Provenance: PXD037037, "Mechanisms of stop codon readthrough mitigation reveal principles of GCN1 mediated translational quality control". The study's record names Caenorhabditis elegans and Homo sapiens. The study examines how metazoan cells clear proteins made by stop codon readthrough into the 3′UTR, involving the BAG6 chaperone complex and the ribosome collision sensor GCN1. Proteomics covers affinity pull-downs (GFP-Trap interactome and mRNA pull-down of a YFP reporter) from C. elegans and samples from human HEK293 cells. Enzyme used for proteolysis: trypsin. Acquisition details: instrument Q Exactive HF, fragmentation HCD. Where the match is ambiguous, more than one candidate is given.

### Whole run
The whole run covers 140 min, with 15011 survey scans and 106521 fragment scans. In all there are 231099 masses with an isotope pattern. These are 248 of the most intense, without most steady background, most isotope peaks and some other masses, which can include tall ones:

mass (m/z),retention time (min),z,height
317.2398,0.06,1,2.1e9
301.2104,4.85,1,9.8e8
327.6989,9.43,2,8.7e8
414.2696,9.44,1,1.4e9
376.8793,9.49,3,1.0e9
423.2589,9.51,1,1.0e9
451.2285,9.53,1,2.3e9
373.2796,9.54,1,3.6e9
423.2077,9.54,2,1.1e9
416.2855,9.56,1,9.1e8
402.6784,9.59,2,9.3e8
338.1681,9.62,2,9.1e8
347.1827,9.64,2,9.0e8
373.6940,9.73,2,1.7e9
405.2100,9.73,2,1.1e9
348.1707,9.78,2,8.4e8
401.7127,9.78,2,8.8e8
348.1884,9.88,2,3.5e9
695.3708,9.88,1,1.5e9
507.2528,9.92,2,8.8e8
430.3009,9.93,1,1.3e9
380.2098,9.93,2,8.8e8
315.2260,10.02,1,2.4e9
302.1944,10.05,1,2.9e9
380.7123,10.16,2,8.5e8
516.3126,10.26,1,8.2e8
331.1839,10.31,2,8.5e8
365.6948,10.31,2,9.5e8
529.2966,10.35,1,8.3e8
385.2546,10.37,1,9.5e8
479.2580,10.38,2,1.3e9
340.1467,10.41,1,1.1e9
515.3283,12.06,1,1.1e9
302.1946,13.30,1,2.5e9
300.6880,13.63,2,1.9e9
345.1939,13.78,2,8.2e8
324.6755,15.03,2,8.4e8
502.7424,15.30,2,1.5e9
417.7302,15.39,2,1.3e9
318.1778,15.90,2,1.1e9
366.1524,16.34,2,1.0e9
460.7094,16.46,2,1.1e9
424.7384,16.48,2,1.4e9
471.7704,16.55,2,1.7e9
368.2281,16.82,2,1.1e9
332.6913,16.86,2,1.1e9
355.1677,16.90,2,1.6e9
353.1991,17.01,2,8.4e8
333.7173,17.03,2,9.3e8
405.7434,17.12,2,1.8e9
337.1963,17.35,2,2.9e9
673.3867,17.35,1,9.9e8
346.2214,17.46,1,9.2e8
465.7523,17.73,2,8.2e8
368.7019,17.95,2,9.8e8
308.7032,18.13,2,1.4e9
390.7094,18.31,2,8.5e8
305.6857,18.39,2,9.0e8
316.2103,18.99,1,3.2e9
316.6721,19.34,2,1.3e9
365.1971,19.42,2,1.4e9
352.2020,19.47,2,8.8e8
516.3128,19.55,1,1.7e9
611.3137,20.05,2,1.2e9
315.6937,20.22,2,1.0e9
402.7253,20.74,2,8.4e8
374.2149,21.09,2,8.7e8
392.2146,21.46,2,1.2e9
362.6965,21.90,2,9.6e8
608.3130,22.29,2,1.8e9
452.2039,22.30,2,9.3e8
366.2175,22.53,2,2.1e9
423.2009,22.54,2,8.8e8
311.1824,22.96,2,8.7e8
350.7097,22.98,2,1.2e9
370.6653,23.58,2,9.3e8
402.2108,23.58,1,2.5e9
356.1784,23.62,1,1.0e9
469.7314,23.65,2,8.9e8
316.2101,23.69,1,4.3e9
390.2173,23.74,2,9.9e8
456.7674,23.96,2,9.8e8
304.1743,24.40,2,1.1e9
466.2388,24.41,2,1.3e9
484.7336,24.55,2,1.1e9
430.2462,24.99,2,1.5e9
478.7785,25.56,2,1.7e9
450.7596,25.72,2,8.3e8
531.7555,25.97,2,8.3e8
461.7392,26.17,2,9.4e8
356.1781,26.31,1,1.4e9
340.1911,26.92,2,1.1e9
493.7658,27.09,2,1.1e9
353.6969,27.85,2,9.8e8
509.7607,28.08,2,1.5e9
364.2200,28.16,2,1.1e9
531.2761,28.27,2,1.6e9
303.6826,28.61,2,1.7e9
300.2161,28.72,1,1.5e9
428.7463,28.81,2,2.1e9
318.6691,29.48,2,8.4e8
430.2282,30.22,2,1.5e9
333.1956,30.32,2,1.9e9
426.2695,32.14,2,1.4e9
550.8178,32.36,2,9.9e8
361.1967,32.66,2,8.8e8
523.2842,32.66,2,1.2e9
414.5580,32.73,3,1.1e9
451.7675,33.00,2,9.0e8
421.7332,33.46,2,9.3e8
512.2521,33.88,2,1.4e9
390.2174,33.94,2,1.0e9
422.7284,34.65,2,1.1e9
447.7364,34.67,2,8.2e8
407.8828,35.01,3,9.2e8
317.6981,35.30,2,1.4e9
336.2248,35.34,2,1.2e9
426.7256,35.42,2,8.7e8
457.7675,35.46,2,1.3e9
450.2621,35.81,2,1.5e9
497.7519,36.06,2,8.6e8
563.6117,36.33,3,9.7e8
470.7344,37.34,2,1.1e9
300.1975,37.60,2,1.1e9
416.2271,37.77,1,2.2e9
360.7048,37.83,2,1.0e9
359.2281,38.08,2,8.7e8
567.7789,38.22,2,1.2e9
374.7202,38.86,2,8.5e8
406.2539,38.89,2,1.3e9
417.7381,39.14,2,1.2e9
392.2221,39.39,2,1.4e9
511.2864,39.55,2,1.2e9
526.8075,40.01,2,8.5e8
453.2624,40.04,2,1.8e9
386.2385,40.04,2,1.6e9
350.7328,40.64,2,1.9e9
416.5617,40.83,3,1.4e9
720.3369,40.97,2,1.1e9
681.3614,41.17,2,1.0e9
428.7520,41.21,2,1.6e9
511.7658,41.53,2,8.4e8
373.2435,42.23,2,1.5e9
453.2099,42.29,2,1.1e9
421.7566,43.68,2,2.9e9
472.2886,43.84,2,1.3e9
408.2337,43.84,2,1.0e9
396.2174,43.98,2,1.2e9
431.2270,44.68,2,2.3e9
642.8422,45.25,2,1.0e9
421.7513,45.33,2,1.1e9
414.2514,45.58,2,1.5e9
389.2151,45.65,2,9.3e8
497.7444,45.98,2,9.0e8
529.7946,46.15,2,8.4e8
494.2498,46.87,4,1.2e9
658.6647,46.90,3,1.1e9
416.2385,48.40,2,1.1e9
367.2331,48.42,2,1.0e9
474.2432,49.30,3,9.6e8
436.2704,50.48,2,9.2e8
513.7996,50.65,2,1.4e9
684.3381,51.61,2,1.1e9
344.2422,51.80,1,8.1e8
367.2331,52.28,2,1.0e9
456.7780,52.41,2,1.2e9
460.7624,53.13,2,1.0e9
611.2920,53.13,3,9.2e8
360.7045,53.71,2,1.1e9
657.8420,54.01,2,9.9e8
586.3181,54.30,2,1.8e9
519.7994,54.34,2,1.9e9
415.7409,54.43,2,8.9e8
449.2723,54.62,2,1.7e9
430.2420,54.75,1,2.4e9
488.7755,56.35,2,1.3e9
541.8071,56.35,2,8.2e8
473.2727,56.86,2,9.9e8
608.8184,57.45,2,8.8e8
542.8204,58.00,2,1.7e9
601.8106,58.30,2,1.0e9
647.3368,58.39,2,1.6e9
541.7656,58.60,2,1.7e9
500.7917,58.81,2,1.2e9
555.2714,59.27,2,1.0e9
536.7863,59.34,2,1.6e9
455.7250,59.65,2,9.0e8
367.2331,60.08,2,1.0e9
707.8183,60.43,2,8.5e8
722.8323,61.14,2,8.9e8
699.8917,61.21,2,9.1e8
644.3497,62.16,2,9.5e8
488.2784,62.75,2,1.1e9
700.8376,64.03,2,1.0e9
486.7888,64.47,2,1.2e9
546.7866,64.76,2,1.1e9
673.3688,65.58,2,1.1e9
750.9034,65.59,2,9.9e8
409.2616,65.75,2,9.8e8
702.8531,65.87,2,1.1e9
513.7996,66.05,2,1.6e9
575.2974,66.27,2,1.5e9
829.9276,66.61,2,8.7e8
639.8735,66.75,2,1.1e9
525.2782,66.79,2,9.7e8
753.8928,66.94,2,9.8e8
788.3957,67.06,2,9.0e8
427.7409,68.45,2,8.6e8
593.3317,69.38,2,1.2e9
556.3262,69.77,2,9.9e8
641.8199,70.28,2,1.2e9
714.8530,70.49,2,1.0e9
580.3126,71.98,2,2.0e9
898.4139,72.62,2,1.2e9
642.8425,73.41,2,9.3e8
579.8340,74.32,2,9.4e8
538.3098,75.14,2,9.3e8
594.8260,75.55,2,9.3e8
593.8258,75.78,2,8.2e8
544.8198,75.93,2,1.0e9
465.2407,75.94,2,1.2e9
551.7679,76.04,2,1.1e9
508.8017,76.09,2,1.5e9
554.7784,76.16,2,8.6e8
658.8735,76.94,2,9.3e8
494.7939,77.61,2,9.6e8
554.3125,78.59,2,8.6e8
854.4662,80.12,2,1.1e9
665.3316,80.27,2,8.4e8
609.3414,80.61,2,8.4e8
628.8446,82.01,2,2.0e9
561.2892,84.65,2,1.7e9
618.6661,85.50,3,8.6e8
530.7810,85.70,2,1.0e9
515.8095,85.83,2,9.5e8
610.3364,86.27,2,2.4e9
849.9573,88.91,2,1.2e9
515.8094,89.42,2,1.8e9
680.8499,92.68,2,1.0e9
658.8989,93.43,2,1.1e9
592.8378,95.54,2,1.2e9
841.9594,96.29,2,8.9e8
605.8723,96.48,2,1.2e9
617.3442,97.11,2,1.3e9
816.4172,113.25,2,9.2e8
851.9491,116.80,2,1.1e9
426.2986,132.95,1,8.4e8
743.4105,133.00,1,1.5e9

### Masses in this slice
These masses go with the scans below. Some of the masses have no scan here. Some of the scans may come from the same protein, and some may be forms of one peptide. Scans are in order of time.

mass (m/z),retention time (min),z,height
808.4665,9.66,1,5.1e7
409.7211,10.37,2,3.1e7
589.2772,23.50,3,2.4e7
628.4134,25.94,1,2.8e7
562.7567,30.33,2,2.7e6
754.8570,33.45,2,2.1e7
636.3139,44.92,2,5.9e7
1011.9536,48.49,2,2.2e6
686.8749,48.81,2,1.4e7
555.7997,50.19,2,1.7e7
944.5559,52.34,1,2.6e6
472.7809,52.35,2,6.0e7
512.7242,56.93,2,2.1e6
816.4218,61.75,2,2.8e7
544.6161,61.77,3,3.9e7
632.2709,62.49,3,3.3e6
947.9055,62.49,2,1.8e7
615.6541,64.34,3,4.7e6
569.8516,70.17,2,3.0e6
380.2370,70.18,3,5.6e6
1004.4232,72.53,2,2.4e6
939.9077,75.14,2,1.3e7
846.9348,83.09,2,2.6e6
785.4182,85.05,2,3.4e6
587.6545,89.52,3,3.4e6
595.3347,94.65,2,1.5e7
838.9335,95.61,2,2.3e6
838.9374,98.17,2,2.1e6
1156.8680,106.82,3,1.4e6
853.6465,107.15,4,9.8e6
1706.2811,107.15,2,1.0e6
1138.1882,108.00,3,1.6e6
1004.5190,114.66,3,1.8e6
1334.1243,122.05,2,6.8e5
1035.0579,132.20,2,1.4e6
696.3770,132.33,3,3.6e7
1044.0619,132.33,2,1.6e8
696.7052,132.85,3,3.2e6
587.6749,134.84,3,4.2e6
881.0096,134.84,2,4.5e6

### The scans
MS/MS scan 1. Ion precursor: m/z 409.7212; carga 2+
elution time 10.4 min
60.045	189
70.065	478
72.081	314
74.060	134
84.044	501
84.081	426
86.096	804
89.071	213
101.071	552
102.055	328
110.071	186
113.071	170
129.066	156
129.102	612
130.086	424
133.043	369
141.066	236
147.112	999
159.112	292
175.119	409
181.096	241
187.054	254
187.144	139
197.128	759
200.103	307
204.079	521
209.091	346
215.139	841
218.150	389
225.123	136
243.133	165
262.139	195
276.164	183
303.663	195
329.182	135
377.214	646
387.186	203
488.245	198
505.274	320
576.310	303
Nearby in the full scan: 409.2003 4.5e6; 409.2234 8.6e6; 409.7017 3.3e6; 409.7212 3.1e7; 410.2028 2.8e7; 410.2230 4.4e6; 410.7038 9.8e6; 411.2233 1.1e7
Labelled peaks:
175.119 y1
276.164 y2
377.214 y3
505.274 y4
576.310 y5
243.133 b2
488.245 y4-NH3
225.123 b2-H2O
102.055 a1
215.139 a2
74.060 imm T
84.044 imm E-H2O
86.096 imm L/I
101.071 imm Q
Hits:
1. ELAQTTR, probability 85%
2. something unlisted, probability 15%

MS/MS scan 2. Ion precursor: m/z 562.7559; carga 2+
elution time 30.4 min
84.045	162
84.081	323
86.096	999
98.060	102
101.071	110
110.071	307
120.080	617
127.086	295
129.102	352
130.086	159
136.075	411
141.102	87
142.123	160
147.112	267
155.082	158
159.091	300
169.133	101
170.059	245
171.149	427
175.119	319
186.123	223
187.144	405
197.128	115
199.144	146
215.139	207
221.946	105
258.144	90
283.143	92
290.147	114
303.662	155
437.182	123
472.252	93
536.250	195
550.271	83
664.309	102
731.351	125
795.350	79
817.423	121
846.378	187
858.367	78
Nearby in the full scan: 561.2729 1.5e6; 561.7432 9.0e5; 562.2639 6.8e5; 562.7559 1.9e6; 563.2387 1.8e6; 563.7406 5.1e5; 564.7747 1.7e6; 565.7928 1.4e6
Labelled peaks:
290.147 y2
437.182 y3
536.250 y4
795.350 y6
215.139 b2
472.252 y4-CH4SO
731.351 y6-CH4SO
846.378 y7-CH4SO
197.128 b2-H2O
187.144 a2
86.096 imm L/I
Hits:
1. LTDC[+57.0215]VVM[+15.9949]RD, probability 85%
2. something unlisted, probability 15%

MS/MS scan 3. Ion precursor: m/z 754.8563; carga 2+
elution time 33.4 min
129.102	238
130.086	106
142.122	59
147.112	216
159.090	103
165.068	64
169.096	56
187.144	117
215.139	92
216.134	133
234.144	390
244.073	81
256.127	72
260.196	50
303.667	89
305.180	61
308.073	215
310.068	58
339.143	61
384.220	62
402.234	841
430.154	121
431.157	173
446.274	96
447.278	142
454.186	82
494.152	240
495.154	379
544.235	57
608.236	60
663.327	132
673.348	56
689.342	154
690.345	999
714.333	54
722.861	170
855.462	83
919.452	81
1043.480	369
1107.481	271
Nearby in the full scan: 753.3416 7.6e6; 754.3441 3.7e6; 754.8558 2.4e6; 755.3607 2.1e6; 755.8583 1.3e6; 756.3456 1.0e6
Labelled peaks:
147.112 y1
234.144 y2
305.180 y3
402.234 y4
215.139 b2
1107.481 b9
129.102 y1-H2O
130.086 y1-NH3
216.134 y2-H2O
384.220 y4-H2O
1043.480 b9-CH4SO
187.144 a2
722.861 parent-CH4SO 2+
256.127 int. PAS
Hits:
1. LTDC[+57.0215]VVM[+15.9949]R[+0.9840]DPASK, probability 25%
2. something unlisted, probability 75%

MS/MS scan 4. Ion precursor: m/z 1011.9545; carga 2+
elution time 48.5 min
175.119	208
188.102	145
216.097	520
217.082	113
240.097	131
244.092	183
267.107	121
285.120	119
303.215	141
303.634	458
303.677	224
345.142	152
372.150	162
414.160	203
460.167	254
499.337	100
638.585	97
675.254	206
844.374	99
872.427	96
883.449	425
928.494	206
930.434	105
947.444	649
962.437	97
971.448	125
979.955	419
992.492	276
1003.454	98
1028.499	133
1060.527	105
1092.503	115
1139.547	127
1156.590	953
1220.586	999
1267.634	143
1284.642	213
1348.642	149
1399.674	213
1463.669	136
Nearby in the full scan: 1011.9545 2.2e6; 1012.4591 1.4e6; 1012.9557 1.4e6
Labelled peaks:
303.215 y2
992.492 y8
1220.586 y10
1348.642 y11
1463.669 y12
216.097 b2
675.254 b6
928.494 y8-CH4SO
1156.590 y10-CH4SO
1284.642 y11-CH4SO
1399.674 y12-CH4SO
285.120 b3-H2O
414.160 b4-H2O
188.102 a2
979.955 parent-CH4SO 2+
372.150 int. QDQ
460.167 int. SEQD
Hits:
1. NTSEQDQPMGGWEM[+15.9949]IRK, probability 85%
2. something unlisted, probability 15%

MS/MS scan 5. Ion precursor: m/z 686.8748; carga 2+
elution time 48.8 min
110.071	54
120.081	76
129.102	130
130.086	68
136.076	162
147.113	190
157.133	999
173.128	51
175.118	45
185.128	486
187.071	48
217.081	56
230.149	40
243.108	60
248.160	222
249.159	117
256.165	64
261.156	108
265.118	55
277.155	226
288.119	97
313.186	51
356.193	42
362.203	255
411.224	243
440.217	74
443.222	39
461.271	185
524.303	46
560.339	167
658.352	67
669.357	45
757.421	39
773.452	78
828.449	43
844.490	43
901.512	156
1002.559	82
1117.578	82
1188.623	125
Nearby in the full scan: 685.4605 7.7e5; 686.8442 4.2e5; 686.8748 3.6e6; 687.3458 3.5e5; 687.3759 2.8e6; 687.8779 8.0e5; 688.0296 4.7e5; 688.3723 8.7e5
Labelled peaks:
147.113 y1
261.156 y3
362.203 y4
461.271 y5
560.339 y6
773.452 y8
844.490 y9
901.512 y10
1002.559 y11
1117.578 y12
1188.623 y13
185.128 b2
256.165 b3
129.102 y1-H2O
130.086 y1-NH3
157.133 a2
187.071 int. AD
217.081 int. DT
243.108 int. GAN
288.119 int. ADT
313.186 int. NVV
Hits:
1. AIADTGANVVVTGGK, probability 99%

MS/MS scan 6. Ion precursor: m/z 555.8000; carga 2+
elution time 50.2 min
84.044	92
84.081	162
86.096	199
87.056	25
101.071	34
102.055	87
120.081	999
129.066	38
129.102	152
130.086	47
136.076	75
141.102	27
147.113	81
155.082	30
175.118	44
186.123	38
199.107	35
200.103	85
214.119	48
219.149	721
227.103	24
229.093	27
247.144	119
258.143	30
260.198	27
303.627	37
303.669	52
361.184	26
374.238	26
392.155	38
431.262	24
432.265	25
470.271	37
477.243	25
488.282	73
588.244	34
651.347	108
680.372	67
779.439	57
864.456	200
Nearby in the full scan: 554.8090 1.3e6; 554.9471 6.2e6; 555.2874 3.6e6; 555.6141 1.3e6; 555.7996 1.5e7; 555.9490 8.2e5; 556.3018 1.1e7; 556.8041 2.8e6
Labelled peaks:
147.113 y1
260.198 y2
374.238 y3
431.262 y4
488.282 y5
651.347 y6
864.456 y9
247.144 b2
361.184 b4
129.102 y1-H2O
130.086 y1-NH3
219.149 a2
214.119 int. VGG
229.093 int. GGN
392.155 int. YGGN
84.081 imm K-NH3
86.096 imm L/I
87.056 imm N
120.081 imm F
136.076 imm Y
Hits:
1. FVGGVYGGNIK, probability 99%

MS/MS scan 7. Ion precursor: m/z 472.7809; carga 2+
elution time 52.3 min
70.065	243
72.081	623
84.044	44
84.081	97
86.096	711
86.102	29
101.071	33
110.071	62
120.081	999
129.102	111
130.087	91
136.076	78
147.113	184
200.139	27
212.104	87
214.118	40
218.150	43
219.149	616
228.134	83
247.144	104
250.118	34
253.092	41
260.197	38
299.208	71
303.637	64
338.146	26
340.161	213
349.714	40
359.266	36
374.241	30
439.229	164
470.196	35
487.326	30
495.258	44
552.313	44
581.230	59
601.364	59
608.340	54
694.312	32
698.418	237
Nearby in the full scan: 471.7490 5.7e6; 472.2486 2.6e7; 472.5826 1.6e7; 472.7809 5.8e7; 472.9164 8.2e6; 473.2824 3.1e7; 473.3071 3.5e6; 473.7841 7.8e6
Labelled peaks:
147.113 y1
260.197 y2
359.266 y3
487.326 y4
601.364 y5
698.418 y6
349.714 y6 2+
247.144 b2
129.102 y1-H2O
130.087 y1-NH3
219.149 a2
200.139 int. QV-CO
212.104 int. PN
228.134 int. QV
340.161 int. PNQ
439.229 int. PNQV
552.313 int. PNQVL
70.065 imm P
72.081 imm V
84.044 imm Q-NH3
84.081 imm K-NH3
86.096 imm L/I
101.071 imm Q
120.081 imm F
Hits:
1. VFPNQVLK, probability 99%

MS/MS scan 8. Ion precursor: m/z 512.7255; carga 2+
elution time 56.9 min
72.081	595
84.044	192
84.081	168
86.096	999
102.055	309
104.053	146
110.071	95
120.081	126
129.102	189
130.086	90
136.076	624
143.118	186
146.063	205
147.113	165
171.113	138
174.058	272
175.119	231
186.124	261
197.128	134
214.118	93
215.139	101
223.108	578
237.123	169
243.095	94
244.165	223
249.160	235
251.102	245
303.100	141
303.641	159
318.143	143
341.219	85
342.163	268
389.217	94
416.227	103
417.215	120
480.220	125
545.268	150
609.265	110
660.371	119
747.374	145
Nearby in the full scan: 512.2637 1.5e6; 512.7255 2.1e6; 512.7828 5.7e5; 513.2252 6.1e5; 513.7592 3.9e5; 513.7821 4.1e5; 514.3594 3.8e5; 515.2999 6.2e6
Labelled peaks:
175.119 y1
480.220 y4
609.265 y5
174.058 b1
303.100 b2
416.227 y4-CH4SO
545.268 y5-CH4SO
146.063 a1
84.044 imm E-H2O
86.096 imm L/I
102.055 imm E
104.053 imm M
Hits:
1. [+42.0106]-MELEAM[+15.9949]SR, probability 99%

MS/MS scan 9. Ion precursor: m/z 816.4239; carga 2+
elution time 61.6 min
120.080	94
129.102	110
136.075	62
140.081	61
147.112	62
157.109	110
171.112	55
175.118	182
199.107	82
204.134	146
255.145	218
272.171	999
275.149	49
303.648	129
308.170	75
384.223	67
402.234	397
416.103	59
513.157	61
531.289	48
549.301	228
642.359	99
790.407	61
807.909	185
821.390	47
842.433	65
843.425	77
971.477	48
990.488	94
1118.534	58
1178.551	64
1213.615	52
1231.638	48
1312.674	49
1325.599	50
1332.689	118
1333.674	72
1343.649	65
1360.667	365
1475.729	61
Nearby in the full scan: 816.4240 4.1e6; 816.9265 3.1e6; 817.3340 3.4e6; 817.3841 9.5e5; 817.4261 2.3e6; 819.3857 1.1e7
Labelled peaks:
175.118 y1
272.171 y2
642.359 y5
842.433 y7
971.477 y8
1213.615 y10
1312.674 y11
1475.729 y12
790.407 b6
990.488 b8
1118.534 b9
1231.638 b10
1360.667 b11
157.109 y1-H2O
255.145 y2-NH3
843.425 b7-H2O
1343.649 b11-NH3
807.909 parent-NH3 2+
136.075 imm Y
Hits:
1. RYVLEEAEQLEPR, probability 99%

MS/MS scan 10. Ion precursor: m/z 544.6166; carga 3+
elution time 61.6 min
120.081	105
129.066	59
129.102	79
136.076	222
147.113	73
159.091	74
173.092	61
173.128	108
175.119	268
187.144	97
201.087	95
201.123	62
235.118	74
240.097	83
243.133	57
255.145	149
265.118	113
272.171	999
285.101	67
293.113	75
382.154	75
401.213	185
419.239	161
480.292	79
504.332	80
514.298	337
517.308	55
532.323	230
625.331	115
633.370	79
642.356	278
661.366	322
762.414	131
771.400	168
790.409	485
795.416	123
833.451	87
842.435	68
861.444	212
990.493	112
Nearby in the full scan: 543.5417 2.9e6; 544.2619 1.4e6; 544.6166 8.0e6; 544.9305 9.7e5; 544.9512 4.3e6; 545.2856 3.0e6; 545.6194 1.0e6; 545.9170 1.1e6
Same neutral mass as scan 9, at another charge and at about the same time. The peaks in common include scan 9's b6, b8, y1, y2, y5 and y7.
Labelled peaks:
175.119 y1
272.171 y2
401.213 y3
514.298 y4
642.356 y5
771.400 y6
842.435 y7
419.239 b3
532.323 b4
661.366 b5
790.409 b6
861.444 b7
990.493 b8
255.145 y2-NH3
625.331 y5-NH3
504.332 a4
633.370 a5
762.414 a6
833.451 a7
173.092 int. EA-CO
201.087 int. EA
243.133 int. LE
136.076 imm Y
Hits:
1. RYVLEEAEQLEPR, probability 99%

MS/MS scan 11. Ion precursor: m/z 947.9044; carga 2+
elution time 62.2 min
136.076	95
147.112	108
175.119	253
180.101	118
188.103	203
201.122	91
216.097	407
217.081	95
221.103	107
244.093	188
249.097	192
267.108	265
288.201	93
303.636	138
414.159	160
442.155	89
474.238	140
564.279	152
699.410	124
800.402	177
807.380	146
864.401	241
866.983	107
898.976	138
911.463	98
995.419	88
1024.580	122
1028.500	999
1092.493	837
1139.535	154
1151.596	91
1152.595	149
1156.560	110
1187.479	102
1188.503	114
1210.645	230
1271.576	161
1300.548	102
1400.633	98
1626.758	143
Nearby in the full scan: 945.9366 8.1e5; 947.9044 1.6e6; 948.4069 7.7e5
Relative to scan 4, the neutral mass is about 128.10 Da lighter. Shared peaks include scan 4's b2. Shifted by that mass: that scan's y2 to 175.119 (y1 here), y8 to 864.401 (y7 here), y10 to 1092.493 (y9 here).
Labelled peaks:
175.119 y1
288.201 y2
564.279 y4
807.380 y6
864.401 y7
1092.493 y9
216.097 b2
800.402 y7-CH4SO
1028.500 y9-CH4SO
1156.560 y10-CH4SO
1271.576 y11-CH4SO
414.159 b4-H2O
188.103 a2
Hits:
1. NTSEQDQPMGGWEM[+15.9949]IR, probability 90%

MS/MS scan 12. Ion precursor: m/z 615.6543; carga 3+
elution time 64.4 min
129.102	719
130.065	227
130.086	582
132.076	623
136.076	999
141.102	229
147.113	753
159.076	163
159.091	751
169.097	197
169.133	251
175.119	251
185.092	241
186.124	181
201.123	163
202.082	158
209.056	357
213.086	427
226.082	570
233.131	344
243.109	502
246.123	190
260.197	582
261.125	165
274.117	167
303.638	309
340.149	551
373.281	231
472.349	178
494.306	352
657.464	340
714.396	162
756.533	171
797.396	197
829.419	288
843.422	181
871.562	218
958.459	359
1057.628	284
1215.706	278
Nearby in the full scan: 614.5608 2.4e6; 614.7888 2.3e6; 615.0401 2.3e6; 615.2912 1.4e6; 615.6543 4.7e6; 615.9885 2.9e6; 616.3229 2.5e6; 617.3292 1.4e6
Labelled peaks:
147.113 y1
260.197 y2
373.281 y3
472.349 y4
657.464 y5
756.533 y6
871.562 y7
1057.628 y9
243.109 b2
129.102 y1-H2O
130.086 y1-NH3
226.082 b2-NH3
159.091 imm W
Hits:
1. NQNSWGTGEDVK[+57.0215]VILK, probability 90%

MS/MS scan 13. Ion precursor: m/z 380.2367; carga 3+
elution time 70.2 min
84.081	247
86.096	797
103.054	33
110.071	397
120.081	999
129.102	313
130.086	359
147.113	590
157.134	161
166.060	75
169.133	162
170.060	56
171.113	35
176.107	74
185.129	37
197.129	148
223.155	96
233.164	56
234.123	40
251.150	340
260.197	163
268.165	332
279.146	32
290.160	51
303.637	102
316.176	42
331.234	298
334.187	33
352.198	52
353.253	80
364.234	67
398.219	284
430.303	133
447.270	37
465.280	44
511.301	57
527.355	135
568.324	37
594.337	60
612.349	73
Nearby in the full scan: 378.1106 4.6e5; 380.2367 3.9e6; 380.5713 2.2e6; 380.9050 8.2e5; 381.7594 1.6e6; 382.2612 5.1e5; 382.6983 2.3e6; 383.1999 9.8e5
Labelled peaks:
147.113 y1
260.197 y2
331.234 y3
430.303 y4
527.355 y5
398.219 b3
511.301 b4
612.349 b5
129.102 y1-H2O
130.086 y1-NH3
594.337 b5-H2O
233.164 a2
157.134 int. AI-CO
169.133 int. PV-CO
171.113 int. VA
185.129 int. AI
197.129 int. PV
223.155 int. LH-CO
251.150 int. LH
268.165 int. PVA
334.187 int. HLT-H2O
352.198 int. HLT
364.234 int. LHL
465.280 int. LHLT
84.081 imm K-NH3
86.096 imm L/I
110.071 imm H
120.081 imm F
Hits:
1. FLHLTPVAIK, probability 99%

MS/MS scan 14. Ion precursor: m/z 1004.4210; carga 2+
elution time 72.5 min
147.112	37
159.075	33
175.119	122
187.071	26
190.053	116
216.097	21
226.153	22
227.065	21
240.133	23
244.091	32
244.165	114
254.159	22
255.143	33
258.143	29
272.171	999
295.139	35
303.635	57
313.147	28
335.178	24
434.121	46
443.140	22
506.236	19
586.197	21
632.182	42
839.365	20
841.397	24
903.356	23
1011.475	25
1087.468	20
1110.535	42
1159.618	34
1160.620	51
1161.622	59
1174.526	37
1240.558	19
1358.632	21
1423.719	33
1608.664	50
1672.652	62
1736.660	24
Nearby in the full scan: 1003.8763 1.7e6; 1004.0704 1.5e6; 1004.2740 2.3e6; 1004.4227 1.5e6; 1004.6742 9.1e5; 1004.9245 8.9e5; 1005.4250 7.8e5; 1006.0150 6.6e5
Labelled peaks:
175.119 y1
272.171 y2
841.397 y7
1174.526 y10
1358.632 y12
190.053 b1
434.121 b3
1736.660 b15
254.159 y2-H2O
255.143 y2-NH3
1110.535 y10-CH4SO
586.197 b5-CH4SO
632.182 b5-H2O
Hits:
1. [+42.0106]-M[+15.9949]EDSEALGFEHM[+15.9949]GLDPR, probability 90%

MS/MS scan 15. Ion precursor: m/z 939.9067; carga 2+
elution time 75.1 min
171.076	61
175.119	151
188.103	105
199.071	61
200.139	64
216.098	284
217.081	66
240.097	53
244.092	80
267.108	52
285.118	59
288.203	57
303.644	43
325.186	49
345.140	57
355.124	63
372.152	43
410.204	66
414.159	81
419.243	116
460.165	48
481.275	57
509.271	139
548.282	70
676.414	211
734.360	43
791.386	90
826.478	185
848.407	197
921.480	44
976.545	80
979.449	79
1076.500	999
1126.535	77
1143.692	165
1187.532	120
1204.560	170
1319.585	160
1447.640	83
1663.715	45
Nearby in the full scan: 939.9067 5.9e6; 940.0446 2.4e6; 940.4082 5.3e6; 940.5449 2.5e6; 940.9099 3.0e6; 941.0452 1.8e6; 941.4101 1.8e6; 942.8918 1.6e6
Against scan 11, this peptide measures about 16.00 Da lighter. Recurring here: that scan's b2, y1 and y2. Moved by the same mass: scan 11's y4 to 548.282, y6 to 791.386, y7 to 848.407, y9 to 1076.500.
Labelled peaks:
175.119 y1
288.203 y2
419.243 y3
548.282 y4
734.360 y5
791.386 y6
848.407 y7
979.449 y8
1076.500 y9
1204.560 y10
1319.585 y11
1447.640 y12
1663.715 y14
216.098 b2
1187.532 y10-NH3
199.071 b2-NH3
285.118 b3-H2O
414.159 b4-H2O
188.103 a2
217.081 int. SE
244.092 int. QD
345.140 int. SEQ
372.152 int. QDQ
460.165 int. SEQD
Hits:
1. NTSEQDQPMGGWEMIR, probability 99%
Probably co-isolated: NLPPSGAVPVTGIPPHVVK (2+), giving b3 325.186, b5 509.271, y6 676.414, y11 1143.692

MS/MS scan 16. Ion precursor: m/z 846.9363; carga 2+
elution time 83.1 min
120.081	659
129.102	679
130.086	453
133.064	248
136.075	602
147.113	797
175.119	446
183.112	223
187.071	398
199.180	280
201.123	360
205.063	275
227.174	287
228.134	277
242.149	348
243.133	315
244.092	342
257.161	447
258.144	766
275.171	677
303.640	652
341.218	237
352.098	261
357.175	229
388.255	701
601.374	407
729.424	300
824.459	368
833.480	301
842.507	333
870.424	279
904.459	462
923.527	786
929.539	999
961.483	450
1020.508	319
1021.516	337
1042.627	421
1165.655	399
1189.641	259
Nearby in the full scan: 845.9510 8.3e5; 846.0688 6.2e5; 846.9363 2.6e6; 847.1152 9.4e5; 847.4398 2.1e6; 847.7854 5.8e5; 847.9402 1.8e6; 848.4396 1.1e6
Labelled peaks:
147.113 y1
275.171 y2
388.255 y3
729.424 y6
842.507 y7
929.539 y8
1042.627 y9
187.071 b2
357.175 b4
129.102 y1-H2O
130.086 y1-NH3
257.161 y2-H2O
258.144 y2-NH3
341.218 int. VIQ
352.098 int. GM[+15.9949]M[+15.9949]
Hits:
1. GELGM[+15.9949]M[+15.9949]LSLQNVIQK, probability 99%

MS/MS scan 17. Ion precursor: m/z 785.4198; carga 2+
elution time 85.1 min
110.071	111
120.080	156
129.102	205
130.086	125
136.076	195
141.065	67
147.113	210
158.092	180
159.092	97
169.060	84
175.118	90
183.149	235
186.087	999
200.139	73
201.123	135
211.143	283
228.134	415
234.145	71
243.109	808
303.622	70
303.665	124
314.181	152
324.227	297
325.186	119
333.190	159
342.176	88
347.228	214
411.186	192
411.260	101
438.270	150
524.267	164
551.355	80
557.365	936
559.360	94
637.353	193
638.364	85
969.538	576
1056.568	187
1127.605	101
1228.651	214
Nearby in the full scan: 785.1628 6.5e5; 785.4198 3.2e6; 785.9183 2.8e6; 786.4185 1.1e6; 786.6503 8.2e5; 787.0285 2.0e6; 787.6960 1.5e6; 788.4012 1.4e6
Labelled peaks:
147.113 y1
333.190 y2
559.360 y4
969.538 y8
1056.568 y9
1127.605 y10
1228.651 y11
186.087 b2
243.109 b3
342.176 b4
129.102 y1-H2O
130.086 y1-NH3
169.060 b2-NH3
158.092 a2
314.181 a4
201.123 int. VT
228.134 int. AGV
411.186 int. PPTD
524.267 int. PPTDL
637.353 int. PPTDLI
159.092 imm W
Hits:
1. NAGVTASPPTDLIWK, probability 99%

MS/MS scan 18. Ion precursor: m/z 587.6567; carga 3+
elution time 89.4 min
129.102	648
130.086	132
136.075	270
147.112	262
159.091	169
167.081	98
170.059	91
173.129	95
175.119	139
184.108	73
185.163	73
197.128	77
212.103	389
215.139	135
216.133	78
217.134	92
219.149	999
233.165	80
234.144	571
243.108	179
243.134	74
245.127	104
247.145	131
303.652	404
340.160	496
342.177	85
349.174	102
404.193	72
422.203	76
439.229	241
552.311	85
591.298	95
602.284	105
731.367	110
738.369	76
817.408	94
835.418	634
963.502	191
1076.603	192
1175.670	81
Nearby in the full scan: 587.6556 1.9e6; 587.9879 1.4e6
Relative to scan 7, this peptide measures about 816.40 Da heavier. Shared peaks include that scan's b2 and y1. Moved by the same mass: that scan's y2 to 1076.603 (y9 here), y3 to 1175.670 (y10 here).
Labelled peaks:
147.112 y1
234.144 y2
349.174 y3
591.298 y5
738.369 y6
835.418 y7
963.502 y8
1076.603 y9
1175.670 y10
247.145 b2
129.102 y1-H2O
130.086 y1-NH3
216.133 y2-H2O
817.408 y7-H2O
219.149 a2
184.108 int. PN-CO
212.103 int. PN
215.139 int. LE-CO
217.134 int. FP-CO
243.108 int. NQ
243.134 int. LE
245.127 int. FP
340.160 int. PNQ
342.177 int. NQV
439.229 int. PNQV
552.311 int. PNQVL
602.284 int. PFLED
Hits:
1. VFPNQVLKPFLEDSK, probability 99%

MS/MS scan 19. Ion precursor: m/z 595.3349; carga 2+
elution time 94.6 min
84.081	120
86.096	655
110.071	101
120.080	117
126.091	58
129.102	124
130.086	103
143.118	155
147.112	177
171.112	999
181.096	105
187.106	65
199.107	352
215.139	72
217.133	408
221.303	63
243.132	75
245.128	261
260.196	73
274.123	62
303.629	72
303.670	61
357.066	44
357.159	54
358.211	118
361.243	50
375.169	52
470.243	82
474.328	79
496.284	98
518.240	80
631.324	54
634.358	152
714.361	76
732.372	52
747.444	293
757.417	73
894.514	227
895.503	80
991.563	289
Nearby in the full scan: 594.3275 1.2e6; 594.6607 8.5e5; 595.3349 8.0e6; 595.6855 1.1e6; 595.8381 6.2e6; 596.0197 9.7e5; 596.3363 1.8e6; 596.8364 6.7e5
Labelled peaks:
147.112 y1
260.196 y2
361.243 y3
474.328 y4
634.358 y5
747.444 y6
894.514 y7
991.563 y8
496.284 y8 2+
199.107 b2
129.102 y1-H2O
130.086 y1-NH3
181.096 b2-H2O
171.112 a2
215.139 int. LT
217.133 int. PF-CO
245.128 int. PF
274.123 int. LC[+57.0215]
357.159 int. C[+57.0215]LT-H2O
358.211 int. PFL
375.169 int. C[+57.0215]LT
518.240 int. PFLC[+57.0215]
631.324 int. PFLC[+57.0215]L
732.372 int. PFLC[+57.0215]LT
84.081 imm K-NH3
86.096 imm L/I
120.080 imm F
Hits:
1. PTPFLC[+57.0215]LTLK, probability 99%

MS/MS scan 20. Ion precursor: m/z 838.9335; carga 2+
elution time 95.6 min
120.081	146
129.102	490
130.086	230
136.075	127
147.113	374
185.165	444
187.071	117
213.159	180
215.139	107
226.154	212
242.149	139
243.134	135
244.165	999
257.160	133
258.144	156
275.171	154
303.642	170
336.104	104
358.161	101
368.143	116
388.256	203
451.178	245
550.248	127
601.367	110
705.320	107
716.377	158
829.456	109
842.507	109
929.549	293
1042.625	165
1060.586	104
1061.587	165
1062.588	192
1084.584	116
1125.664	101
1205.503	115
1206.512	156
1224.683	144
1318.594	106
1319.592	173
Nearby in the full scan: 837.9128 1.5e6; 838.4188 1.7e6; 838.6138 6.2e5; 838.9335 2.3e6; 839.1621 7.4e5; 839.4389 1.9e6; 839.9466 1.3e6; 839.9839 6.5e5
Against scan 16, the neutral mass is about 16.01 Da lighter. Shared peaks include that scan's b2, y1, y2, y3, y7, y8 and y9.
Labelled peaks:
147.113 y1
275.171 y2
388.256 y3
601.367 y5
842.507 y7
929.549 y8
1042.625 y9
187.071 b2
129.102 y1-H2O
130.086 y1-NH3
257.160 y2-H2O
258.144 y2-NH3
1125.664 y10-CH4SO
336.104 int. GMM[+15.9949]
Hits:
1. GELGMM[+15.9949]LSLQNVIQK, probability 60%
2. GELGM[+15.9949]MLSLQNVIQK, probability 30%
Positional isomers that this scan does not fully resolve.

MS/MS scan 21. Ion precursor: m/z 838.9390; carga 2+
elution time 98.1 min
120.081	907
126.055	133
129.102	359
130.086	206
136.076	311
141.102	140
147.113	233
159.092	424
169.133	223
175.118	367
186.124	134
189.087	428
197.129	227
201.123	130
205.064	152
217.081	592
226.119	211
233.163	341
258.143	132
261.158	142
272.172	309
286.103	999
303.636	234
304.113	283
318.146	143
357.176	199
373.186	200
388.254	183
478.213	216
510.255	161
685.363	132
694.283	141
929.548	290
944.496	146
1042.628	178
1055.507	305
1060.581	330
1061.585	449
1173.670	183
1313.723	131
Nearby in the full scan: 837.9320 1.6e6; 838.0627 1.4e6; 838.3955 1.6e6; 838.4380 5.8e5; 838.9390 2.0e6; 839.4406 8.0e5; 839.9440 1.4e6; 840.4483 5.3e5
Against scan 16, the neutral mass is about 15.99 Da lighter. The peaks in common include that scan's b4, y1, y3, y8 and y9.
Labelled peaks:
147.113 y1
388.254 y3
929.548 y8
1042.628 y9
1173.670 y10
357.176 b4
129.102 y1-H2O
130.086 y1-NH3
258.143 y2-NH3
1313.723 y12-CH4SO
Hits:
1. GELGM[+15.9949]MLSLQNVIQK, probability 85%
2. something unlisted, probability 15%

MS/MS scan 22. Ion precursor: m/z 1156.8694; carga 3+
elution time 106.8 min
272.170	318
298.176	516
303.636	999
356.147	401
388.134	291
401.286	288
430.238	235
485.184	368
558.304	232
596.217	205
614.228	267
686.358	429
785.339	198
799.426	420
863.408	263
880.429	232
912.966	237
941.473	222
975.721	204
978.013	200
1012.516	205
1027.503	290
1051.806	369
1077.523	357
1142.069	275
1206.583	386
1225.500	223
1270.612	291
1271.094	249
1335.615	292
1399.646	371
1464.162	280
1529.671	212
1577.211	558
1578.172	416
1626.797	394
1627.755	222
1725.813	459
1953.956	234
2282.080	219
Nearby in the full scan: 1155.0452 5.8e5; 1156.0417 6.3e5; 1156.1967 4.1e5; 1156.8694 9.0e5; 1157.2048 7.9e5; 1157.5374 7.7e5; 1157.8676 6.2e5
Labelled peaks:
272.170 y2
430.238 y4
558.304 y5
686.358 y6
880.429 y7
1027.503 y8
1626.797 y13
912.966 y15 2+
941.473 y16 2+
1012.516 y18 2+
2282.080 y20
1270.612 y22 2+
1399.646 y24 2+
1464.162 y25 2+
1577.211 y27 2+
1051.806 y27 3+
863.408 y7-NH3
298.176 b3-H2O
356.147 int. PEE
388.134 int. EEE
485.184 int. PEEE
614.228 int. PEEEE
Hits:
1. TTIPEEEEEEEEAAGVVVEEELFH[+57.0215]QQGTPR, probability 90%

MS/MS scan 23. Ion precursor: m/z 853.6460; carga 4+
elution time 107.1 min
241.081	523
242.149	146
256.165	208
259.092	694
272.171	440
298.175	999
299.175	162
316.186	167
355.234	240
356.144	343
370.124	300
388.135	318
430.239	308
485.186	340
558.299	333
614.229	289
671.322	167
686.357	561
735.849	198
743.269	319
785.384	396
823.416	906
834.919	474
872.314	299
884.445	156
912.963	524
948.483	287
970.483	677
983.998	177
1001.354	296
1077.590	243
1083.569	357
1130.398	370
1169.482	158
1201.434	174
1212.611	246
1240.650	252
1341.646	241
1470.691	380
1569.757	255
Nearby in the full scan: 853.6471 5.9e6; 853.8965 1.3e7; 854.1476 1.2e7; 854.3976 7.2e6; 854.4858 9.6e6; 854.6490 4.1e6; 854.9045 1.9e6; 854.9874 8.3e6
Against scan 22, this peptide measures about 57.03 Da lighter. Shared peaks include scan 22's y2, y4, y5 and y6. Moved by the same mass, divided by the ion's charge: scan 22's y7 to 823.416, y8 to 970.483, y13 to 1569.757, y15 2+ to 884.445, y16 2+ to 912.963.
Labelled peaks:
272.171 y2
430.239 y4
558.299 y5
686.357 y6
823.416 y7
970.483 y8
1083.569 y9
1212.611 y10
1341.646 y11
1470.691 y12
735.849 y12 2+
1569.757 y13
785.384 y13 2+
834.919 y14 2+
884.445 y15 2+
912.963 y16 2+
948.483 y17 2+
983.998 y18 2+
316.186 b3
671.322 b6
298.175 b3-H2O
1169.482 b10-H2O
241.081 int. EE-H2O
256.165 int. GVV
259.092 int. EE
355.234 int. GVVV
356.144 int. PEE
370.124 int. EEE-H2O
388.135 int. EEE
485.186 int. PEEE
614.229 int. PEEEE
743.269 int. PEEEEE
Hits:
1. TTIPEEEEEEEEAAGVVVEEELFHQQGTPR, probability 99%

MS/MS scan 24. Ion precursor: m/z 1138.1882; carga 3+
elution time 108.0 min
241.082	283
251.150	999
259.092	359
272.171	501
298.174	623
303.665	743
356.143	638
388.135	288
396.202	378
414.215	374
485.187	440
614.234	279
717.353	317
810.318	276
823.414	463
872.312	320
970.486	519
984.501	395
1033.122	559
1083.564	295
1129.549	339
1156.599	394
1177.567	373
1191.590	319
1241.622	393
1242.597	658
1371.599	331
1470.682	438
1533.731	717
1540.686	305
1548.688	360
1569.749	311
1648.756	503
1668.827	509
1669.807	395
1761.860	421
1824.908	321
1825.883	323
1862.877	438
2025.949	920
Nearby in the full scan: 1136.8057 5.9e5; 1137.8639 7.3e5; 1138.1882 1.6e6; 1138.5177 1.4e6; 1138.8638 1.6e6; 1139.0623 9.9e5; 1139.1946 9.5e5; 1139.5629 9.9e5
Labelled peaks:
272.171 y2
823.414 y7
970.486 y8
1083.564 y9
1470.682 y12
1569.749 y13
1668.827 y14
1824.908 y16
1177.567 y21 2+
1548.688 y27 2+
298.174 b3-H2O
356.143 int. PEE
388.135 int. EEE
485.187 int. PEEE
Hits:
1. TTIPEEEEEEEEAAGVVVEEELFHQQGTPR as its M+1 isotope, probability 80%
2. something unlisted, probability 20%

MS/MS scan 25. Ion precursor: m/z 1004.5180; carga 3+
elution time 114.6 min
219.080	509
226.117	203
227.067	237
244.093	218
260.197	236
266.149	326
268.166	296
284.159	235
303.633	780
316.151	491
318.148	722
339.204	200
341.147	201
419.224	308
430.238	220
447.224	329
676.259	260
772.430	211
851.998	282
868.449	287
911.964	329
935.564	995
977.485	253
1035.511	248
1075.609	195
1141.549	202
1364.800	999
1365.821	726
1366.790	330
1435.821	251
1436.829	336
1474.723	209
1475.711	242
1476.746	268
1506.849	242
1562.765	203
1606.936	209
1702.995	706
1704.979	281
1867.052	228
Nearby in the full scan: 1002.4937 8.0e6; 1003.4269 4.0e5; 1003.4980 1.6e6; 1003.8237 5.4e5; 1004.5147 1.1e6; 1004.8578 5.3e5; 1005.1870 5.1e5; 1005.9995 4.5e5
Labelled peaks:
935.564 y9
1436.829 y13
1606.936 y15
1867.052 y17
1075.609 y20 2+
219.080 b2
318.148 b3
676.259 b6
266.149 int. PSV-H2O
268.166 int. PVA
284.159 int. PSV
339.204 int. PVAA
447.224 int. PSVY
Hits:
1. M[+15.9949]AVDQDWPSVYPVAAPFK[+58.0055]PSAVPLPVR, probability 35%
2. something unlisted, probability 65%

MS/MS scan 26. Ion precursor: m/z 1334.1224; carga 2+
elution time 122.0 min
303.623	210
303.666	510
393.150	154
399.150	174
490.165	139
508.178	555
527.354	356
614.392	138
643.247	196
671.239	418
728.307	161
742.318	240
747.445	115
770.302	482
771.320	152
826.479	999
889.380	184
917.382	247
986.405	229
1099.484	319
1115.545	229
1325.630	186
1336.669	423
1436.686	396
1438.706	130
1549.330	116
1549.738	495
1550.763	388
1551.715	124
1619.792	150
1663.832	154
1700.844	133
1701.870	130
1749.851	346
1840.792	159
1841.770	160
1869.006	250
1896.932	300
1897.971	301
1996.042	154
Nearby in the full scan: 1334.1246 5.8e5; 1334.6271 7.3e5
Labelled peaks: -
Hits: unassigned

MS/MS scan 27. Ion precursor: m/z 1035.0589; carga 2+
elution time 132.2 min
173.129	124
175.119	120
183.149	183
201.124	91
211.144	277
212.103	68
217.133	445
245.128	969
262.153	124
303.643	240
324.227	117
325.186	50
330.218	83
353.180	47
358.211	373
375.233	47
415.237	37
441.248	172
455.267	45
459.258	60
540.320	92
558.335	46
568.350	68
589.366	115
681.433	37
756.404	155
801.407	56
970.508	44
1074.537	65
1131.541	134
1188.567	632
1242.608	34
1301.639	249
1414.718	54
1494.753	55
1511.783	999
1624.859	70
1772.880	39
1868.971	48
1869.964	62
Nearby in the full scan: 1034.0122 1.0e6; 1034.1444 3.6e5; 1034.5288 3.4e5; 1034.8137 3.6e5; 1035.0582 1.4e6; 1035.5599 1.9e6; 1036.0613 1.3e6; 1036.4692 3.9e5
Labelled peaks:
175.119 y1
262.153 y2
375.233 y3
589.366 y5
801.407 y7
1074.537 y9
1131.541 y10
1188.567 y11
1301.639 y12
1414.718 y13
1511.783 y14
756.404 y14 2+
1624.859 y15
1868.971 y17
201.124 b2
558.335 b5
245.128 y2-NH3
358.211 y3-NH3
1494.753 y14-NH3
540.320 b5-H2O
173.129 a2
183.149 int. LP-CO
211.144 int. LP
324.227 int. LPL
455.267 int. PFLP
568.350 int. PFLPL
681.433 int. PFLPLL
1869.964 y17 13C
Hits:
1. TVPFLPLLGGC[+57.0215]ID[-18.0106]DTILSR, probability 45%
2. TVPFLPLLGGC[+57.0215]IDD[-18.0106]TILSR, probability 45%
Positional isomers that this scan does not fully resolve.

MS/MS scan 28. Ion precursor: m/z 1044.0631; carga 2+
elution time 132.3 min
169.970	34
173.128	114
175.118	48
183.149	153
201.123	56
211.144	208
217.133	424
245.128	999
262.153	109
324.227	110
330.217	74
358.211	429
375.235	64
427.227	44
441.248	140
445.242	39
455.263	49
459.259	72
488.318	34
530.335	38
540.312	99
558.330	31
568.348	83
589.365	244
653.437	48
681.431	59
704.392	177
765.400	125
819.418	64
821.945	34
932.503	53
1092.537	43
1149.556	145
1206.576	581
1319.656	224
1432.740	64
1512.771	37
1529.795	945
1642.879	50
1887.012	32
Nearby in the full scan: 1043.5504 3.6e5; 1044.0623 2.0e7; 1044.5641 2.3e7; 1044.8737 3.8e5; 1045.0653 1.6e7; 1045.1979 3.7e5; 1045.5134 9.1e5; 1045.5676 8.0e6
Labelled peaks:
175.118 y1
262.153 y2
375.235 y3
488.318 y4
589.365 y5
704.392 y6
819.418 y7
932.503 y8
1092.537 y9
1149.556 y10
1206.576 y11
1319.656 y12
1432.740 y13
1529.795 y14
765.400 y14 2+
1642.879 y15
821.945 y15 2+
1887.012 y17
201.123 b2
445.242 b4
558.330 b5
245.128 y2-NH3
358.211 y3-NH3
1512.771 y14-NH3
427.227 b4-H2O
540.312 b5-H2O
173.128 a2
530.335 a5
183.149 int. LP-CO
211.144 int. LP
324.227 int. LPL
455.263 int. PFLP
568.348 int. PFLPL
681.431 int. PFLPLL
Hits:
1. TVPFLPLLGGC[+57.0215]IDDTILSR, probability 99%

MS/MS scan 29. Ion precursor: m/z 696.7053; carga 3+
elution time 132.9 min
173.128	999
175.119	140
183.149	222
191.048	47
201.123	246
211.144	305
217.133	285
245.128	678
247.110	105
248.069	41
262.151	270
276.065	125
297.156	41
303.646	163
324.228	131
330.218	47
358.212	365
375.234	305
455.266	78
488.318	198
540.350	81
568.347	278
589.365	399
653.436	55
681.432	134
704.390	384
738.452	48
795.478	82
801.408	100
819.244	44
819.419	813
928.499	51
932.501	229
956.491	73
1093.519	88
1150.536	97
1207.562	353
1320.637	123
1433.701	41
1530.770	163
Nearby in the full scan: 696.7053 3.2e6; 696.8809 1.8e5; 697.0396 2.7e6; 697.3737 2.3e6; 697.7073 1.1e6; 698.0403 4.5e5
Labelled peaks: -
Hits: none found

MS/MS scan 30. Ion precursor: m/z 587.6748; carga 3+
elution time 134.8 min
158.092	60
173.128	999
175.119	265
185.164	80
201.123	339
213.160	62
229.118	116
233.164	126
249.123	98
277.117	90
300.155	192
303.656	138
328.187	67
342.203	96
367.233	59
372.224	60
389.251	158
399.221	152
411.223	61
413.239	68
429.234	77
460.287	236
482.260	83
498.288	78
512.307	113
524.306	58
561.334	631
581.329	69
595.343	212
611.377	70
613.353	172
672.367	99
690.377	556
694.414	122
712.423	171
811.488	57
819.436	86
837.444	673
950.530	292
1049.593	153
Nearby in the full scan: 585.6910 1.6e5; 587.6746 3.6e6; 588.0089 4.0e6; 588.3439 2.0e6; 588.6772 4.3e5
Labelled peaks:
175.119 y1
389.251 y3
460.287 y4
561.334 y5
690.377 y6
837.444 y7
950.530 y8
1049.593 y9
201.123 b2
429.234 b4
613.353 b6
712.423 b7
811.488 b8
158.092 y1-NH3
372.224 y3-NH3
672.367 y6-H2O
819.436 y7-H2O
411.223 b4-H2O
524.306 b5-H2O
595.343 b6-H2O
694.414 b7-H2O
173.128 a2
185.164 int. VL-CO
213.160 int. VL
229.118 int. LD
249.123 int. FE-CO
277.117 int. FE
300.155 int. DLA
328.187 int. VLD
342.203 int. LDL
399.221 int. DLAV
413.239 int. LDLA
Hits:
1. TVLDLAVVLFETATLR, probability 99%

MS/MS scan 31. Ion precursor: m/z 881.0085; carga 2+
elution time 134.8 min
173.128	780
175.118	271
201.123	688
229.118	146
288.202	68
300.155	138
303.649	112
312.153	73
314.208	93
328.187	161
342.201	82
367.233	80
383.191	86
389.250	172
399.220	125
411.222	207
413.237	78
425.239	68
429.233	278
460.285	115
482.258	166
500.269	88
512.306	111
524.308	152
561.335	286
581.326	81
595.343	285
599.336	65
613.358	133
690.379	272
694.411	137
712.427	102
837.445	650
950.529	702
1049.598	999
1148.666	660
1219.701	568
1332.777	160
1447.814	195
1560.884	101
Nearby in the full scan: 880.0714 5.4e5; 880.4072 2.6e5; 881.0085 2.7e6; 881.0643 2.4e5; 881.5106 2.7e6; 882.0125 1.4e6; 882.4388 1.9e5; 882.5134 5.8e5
Same neutral mass as scan 30, at another charge and at about the same time. Recurring here: scan 30's y1, y3, y4, y5, y6, y7, y8 and y9.
Labelled peaks:
175.118 y1
288.202 y2
389.250 y3
460.285 y4
561.335 y5
690.379 y6
837.445 y7
950.529 y8
1049.598 y9
1148.666 y10
1219.701 y11
1332.777 y12
1447.814 y13
1560.884 y14
201.123 b2
314.208 b3
429.233 b4
613.358 b6
712.427 b7
411.222 b4-H2O
524.308 b5-H2O
595.343 b6-H2O
694.411 b7-H2O
173.128 a2
229.118 int. LD
300.155 int. DLA
328.187 int. VLD
342.201 int. LDL
399.220 int. DLAV
413.237 int. LDLA
Hits:
1. TVLDLAVVLFETATLR, probability 99%

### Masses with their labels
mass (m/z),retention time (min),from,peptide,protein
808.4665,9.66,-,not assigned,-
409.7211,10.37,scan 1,ELAQTTR,CCT8
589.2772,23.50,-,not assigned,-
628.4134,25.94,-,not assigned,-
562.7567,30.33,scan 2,LTDC[+57.0215]VVM[+15.9949]RD,HNRNPA2B1 (or a close relative)
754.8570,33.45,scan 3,LTDC[+57.0215]VVM[+15.9949]R[+0.9840]DPASK (only a guess),"HNRNPA2B1, if the peptide is right"
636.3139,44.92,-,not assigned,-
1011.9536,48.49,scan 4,NTSEQDQPMGGWEM[+15.9949]IRK,LMNB1
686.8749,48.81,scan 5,AIADTGANVVVTGGK,CCT8
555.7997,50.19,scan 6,FVGGVYGGNIK,PRPF38A
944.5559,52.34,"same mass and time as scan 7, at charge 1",VFPNQVLK,MRPL10
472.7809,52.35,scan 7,VFPNQVLK,MRPL10
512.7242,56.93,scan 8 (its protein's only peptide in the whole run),[+42.0106]-MELEAM[+15.9949]SR,TMEM258 (rests on one peptide)
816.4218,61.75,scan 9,RYVLEEAEQLEPR,PRPF38A
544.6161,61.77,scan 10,RYVLEEAEQLEPR,PRPF38A
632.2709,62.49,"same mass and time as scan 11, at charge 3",NTSEQDQPMGGWEM[+15.9949]IR,LMNB1
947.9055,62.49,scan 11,NTSEQDQPMGGWEM[+15.9949]IR,LMNB1
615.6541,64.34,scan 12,NQNSWGTGEDVK[+57.0215]VILK,LMNB1
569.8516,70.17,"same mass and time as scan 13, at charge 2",FLHLTPVAIK,MRPS35
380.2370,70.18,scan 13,FLHLTPVAIK,MRPS35
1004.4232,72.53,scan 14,[+42.0106]-M[+15.9949]EDSEALGFEHM[+15.9949]GLDPR,DDX56
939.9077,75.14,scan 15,NTSEQDQPMGGWEMIR,LMNB1
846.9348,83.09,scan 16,GELGM[+15.9949]M[+15.9949]LSLQNVIQK,ARMC1
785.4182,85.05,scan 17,NAGVTASPPTDLIWK,LMNB1
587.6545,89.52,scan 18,VFPNQVLKPFLEDSK,MRPL10
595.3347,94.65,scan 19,PTPFLC[+57.0215]LTLK,PRPF38A
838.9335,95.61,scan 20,GELGMM[+15.9949]LSLQNVIQK (site uncertain),ARMC1
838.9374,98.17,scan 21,GELGM[+15.9949]MLSLQNVIQK,ARMC1
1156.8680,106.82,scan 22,TTIPEEEEEEEEAAGVVVEEELFH[+57.0215]QQGTPR,LMNB1
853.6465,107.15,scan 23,TTIPEEEEEEEEAAGVVVEEELFHQQGTPR,LMNB1
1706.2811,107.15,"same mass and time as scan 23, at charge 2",TTIPEEEEEEEEAAGVVVEEELFHQQGTPR,LMNB1
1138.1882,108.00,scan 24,TTIPEEEEEEEEAAGVVVEEELFHQQGTPR as its M+1 isotope (uncertain),"LMNB1, if the peptide is right"
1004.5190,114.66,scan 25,M[+15.9949]AVDQDWPSVYPVAAPFK[+58.0055]PSAVPLPVR (only a guess),"MRPS35, if the peptide is right"
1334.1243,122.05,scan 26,not assigned,-
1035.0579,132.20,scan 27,TVPFLPLLGGC[+57.0215]ID[-18.0106]DTILSR (site uncertain),MRPL10
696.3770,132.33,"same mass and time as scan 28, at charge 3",TVPFLPLLGGC[+57.0215]IDDTILSR,MRPL10
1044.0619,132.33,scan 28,TVPFLPLLGGC[+57.0215]IDDTILSR,MRPL10
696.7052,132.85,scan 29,not assigned,-
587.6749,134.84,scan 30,TVLDLAVVLFETATLR,HSP90B1
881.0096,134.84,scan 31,TVLDLAVVLFETATLR,HSP90B1

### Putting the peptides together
- Scans 1 and 5: 2 peptides of T-complex protein 1 subunit theta (CCT8, P50990, Homo sapiens). These scans cover residues 38-44 and 282-296 of its 548 residues.
- Scans 4, 11, 12, 15, 17, 22 and 23: 5 peptides of Lamin-B1 (LMNB1, P20700, Homo sapiens). These scans cover residues 458-474, 502-532 and 548-577 of its 586 residues. Scan 24 may belong here too.
- Scans 6, 9, 10 and 19: 3 peptides of Pre-mRNA-splicing factor 38A (PRPF38A, Q8NAV1, Homo sapiens). These scans cover residues 56-76 and 168-180 of its 312 residues.
- Scans 7, 18, 27 and 28: 3 peptides of Large ribosomal subunit protein uL10m (MRPL10, Q7Z7H8, Homo sapiens). These scans cover residues 125-139 and 170-188 of its 261 residues.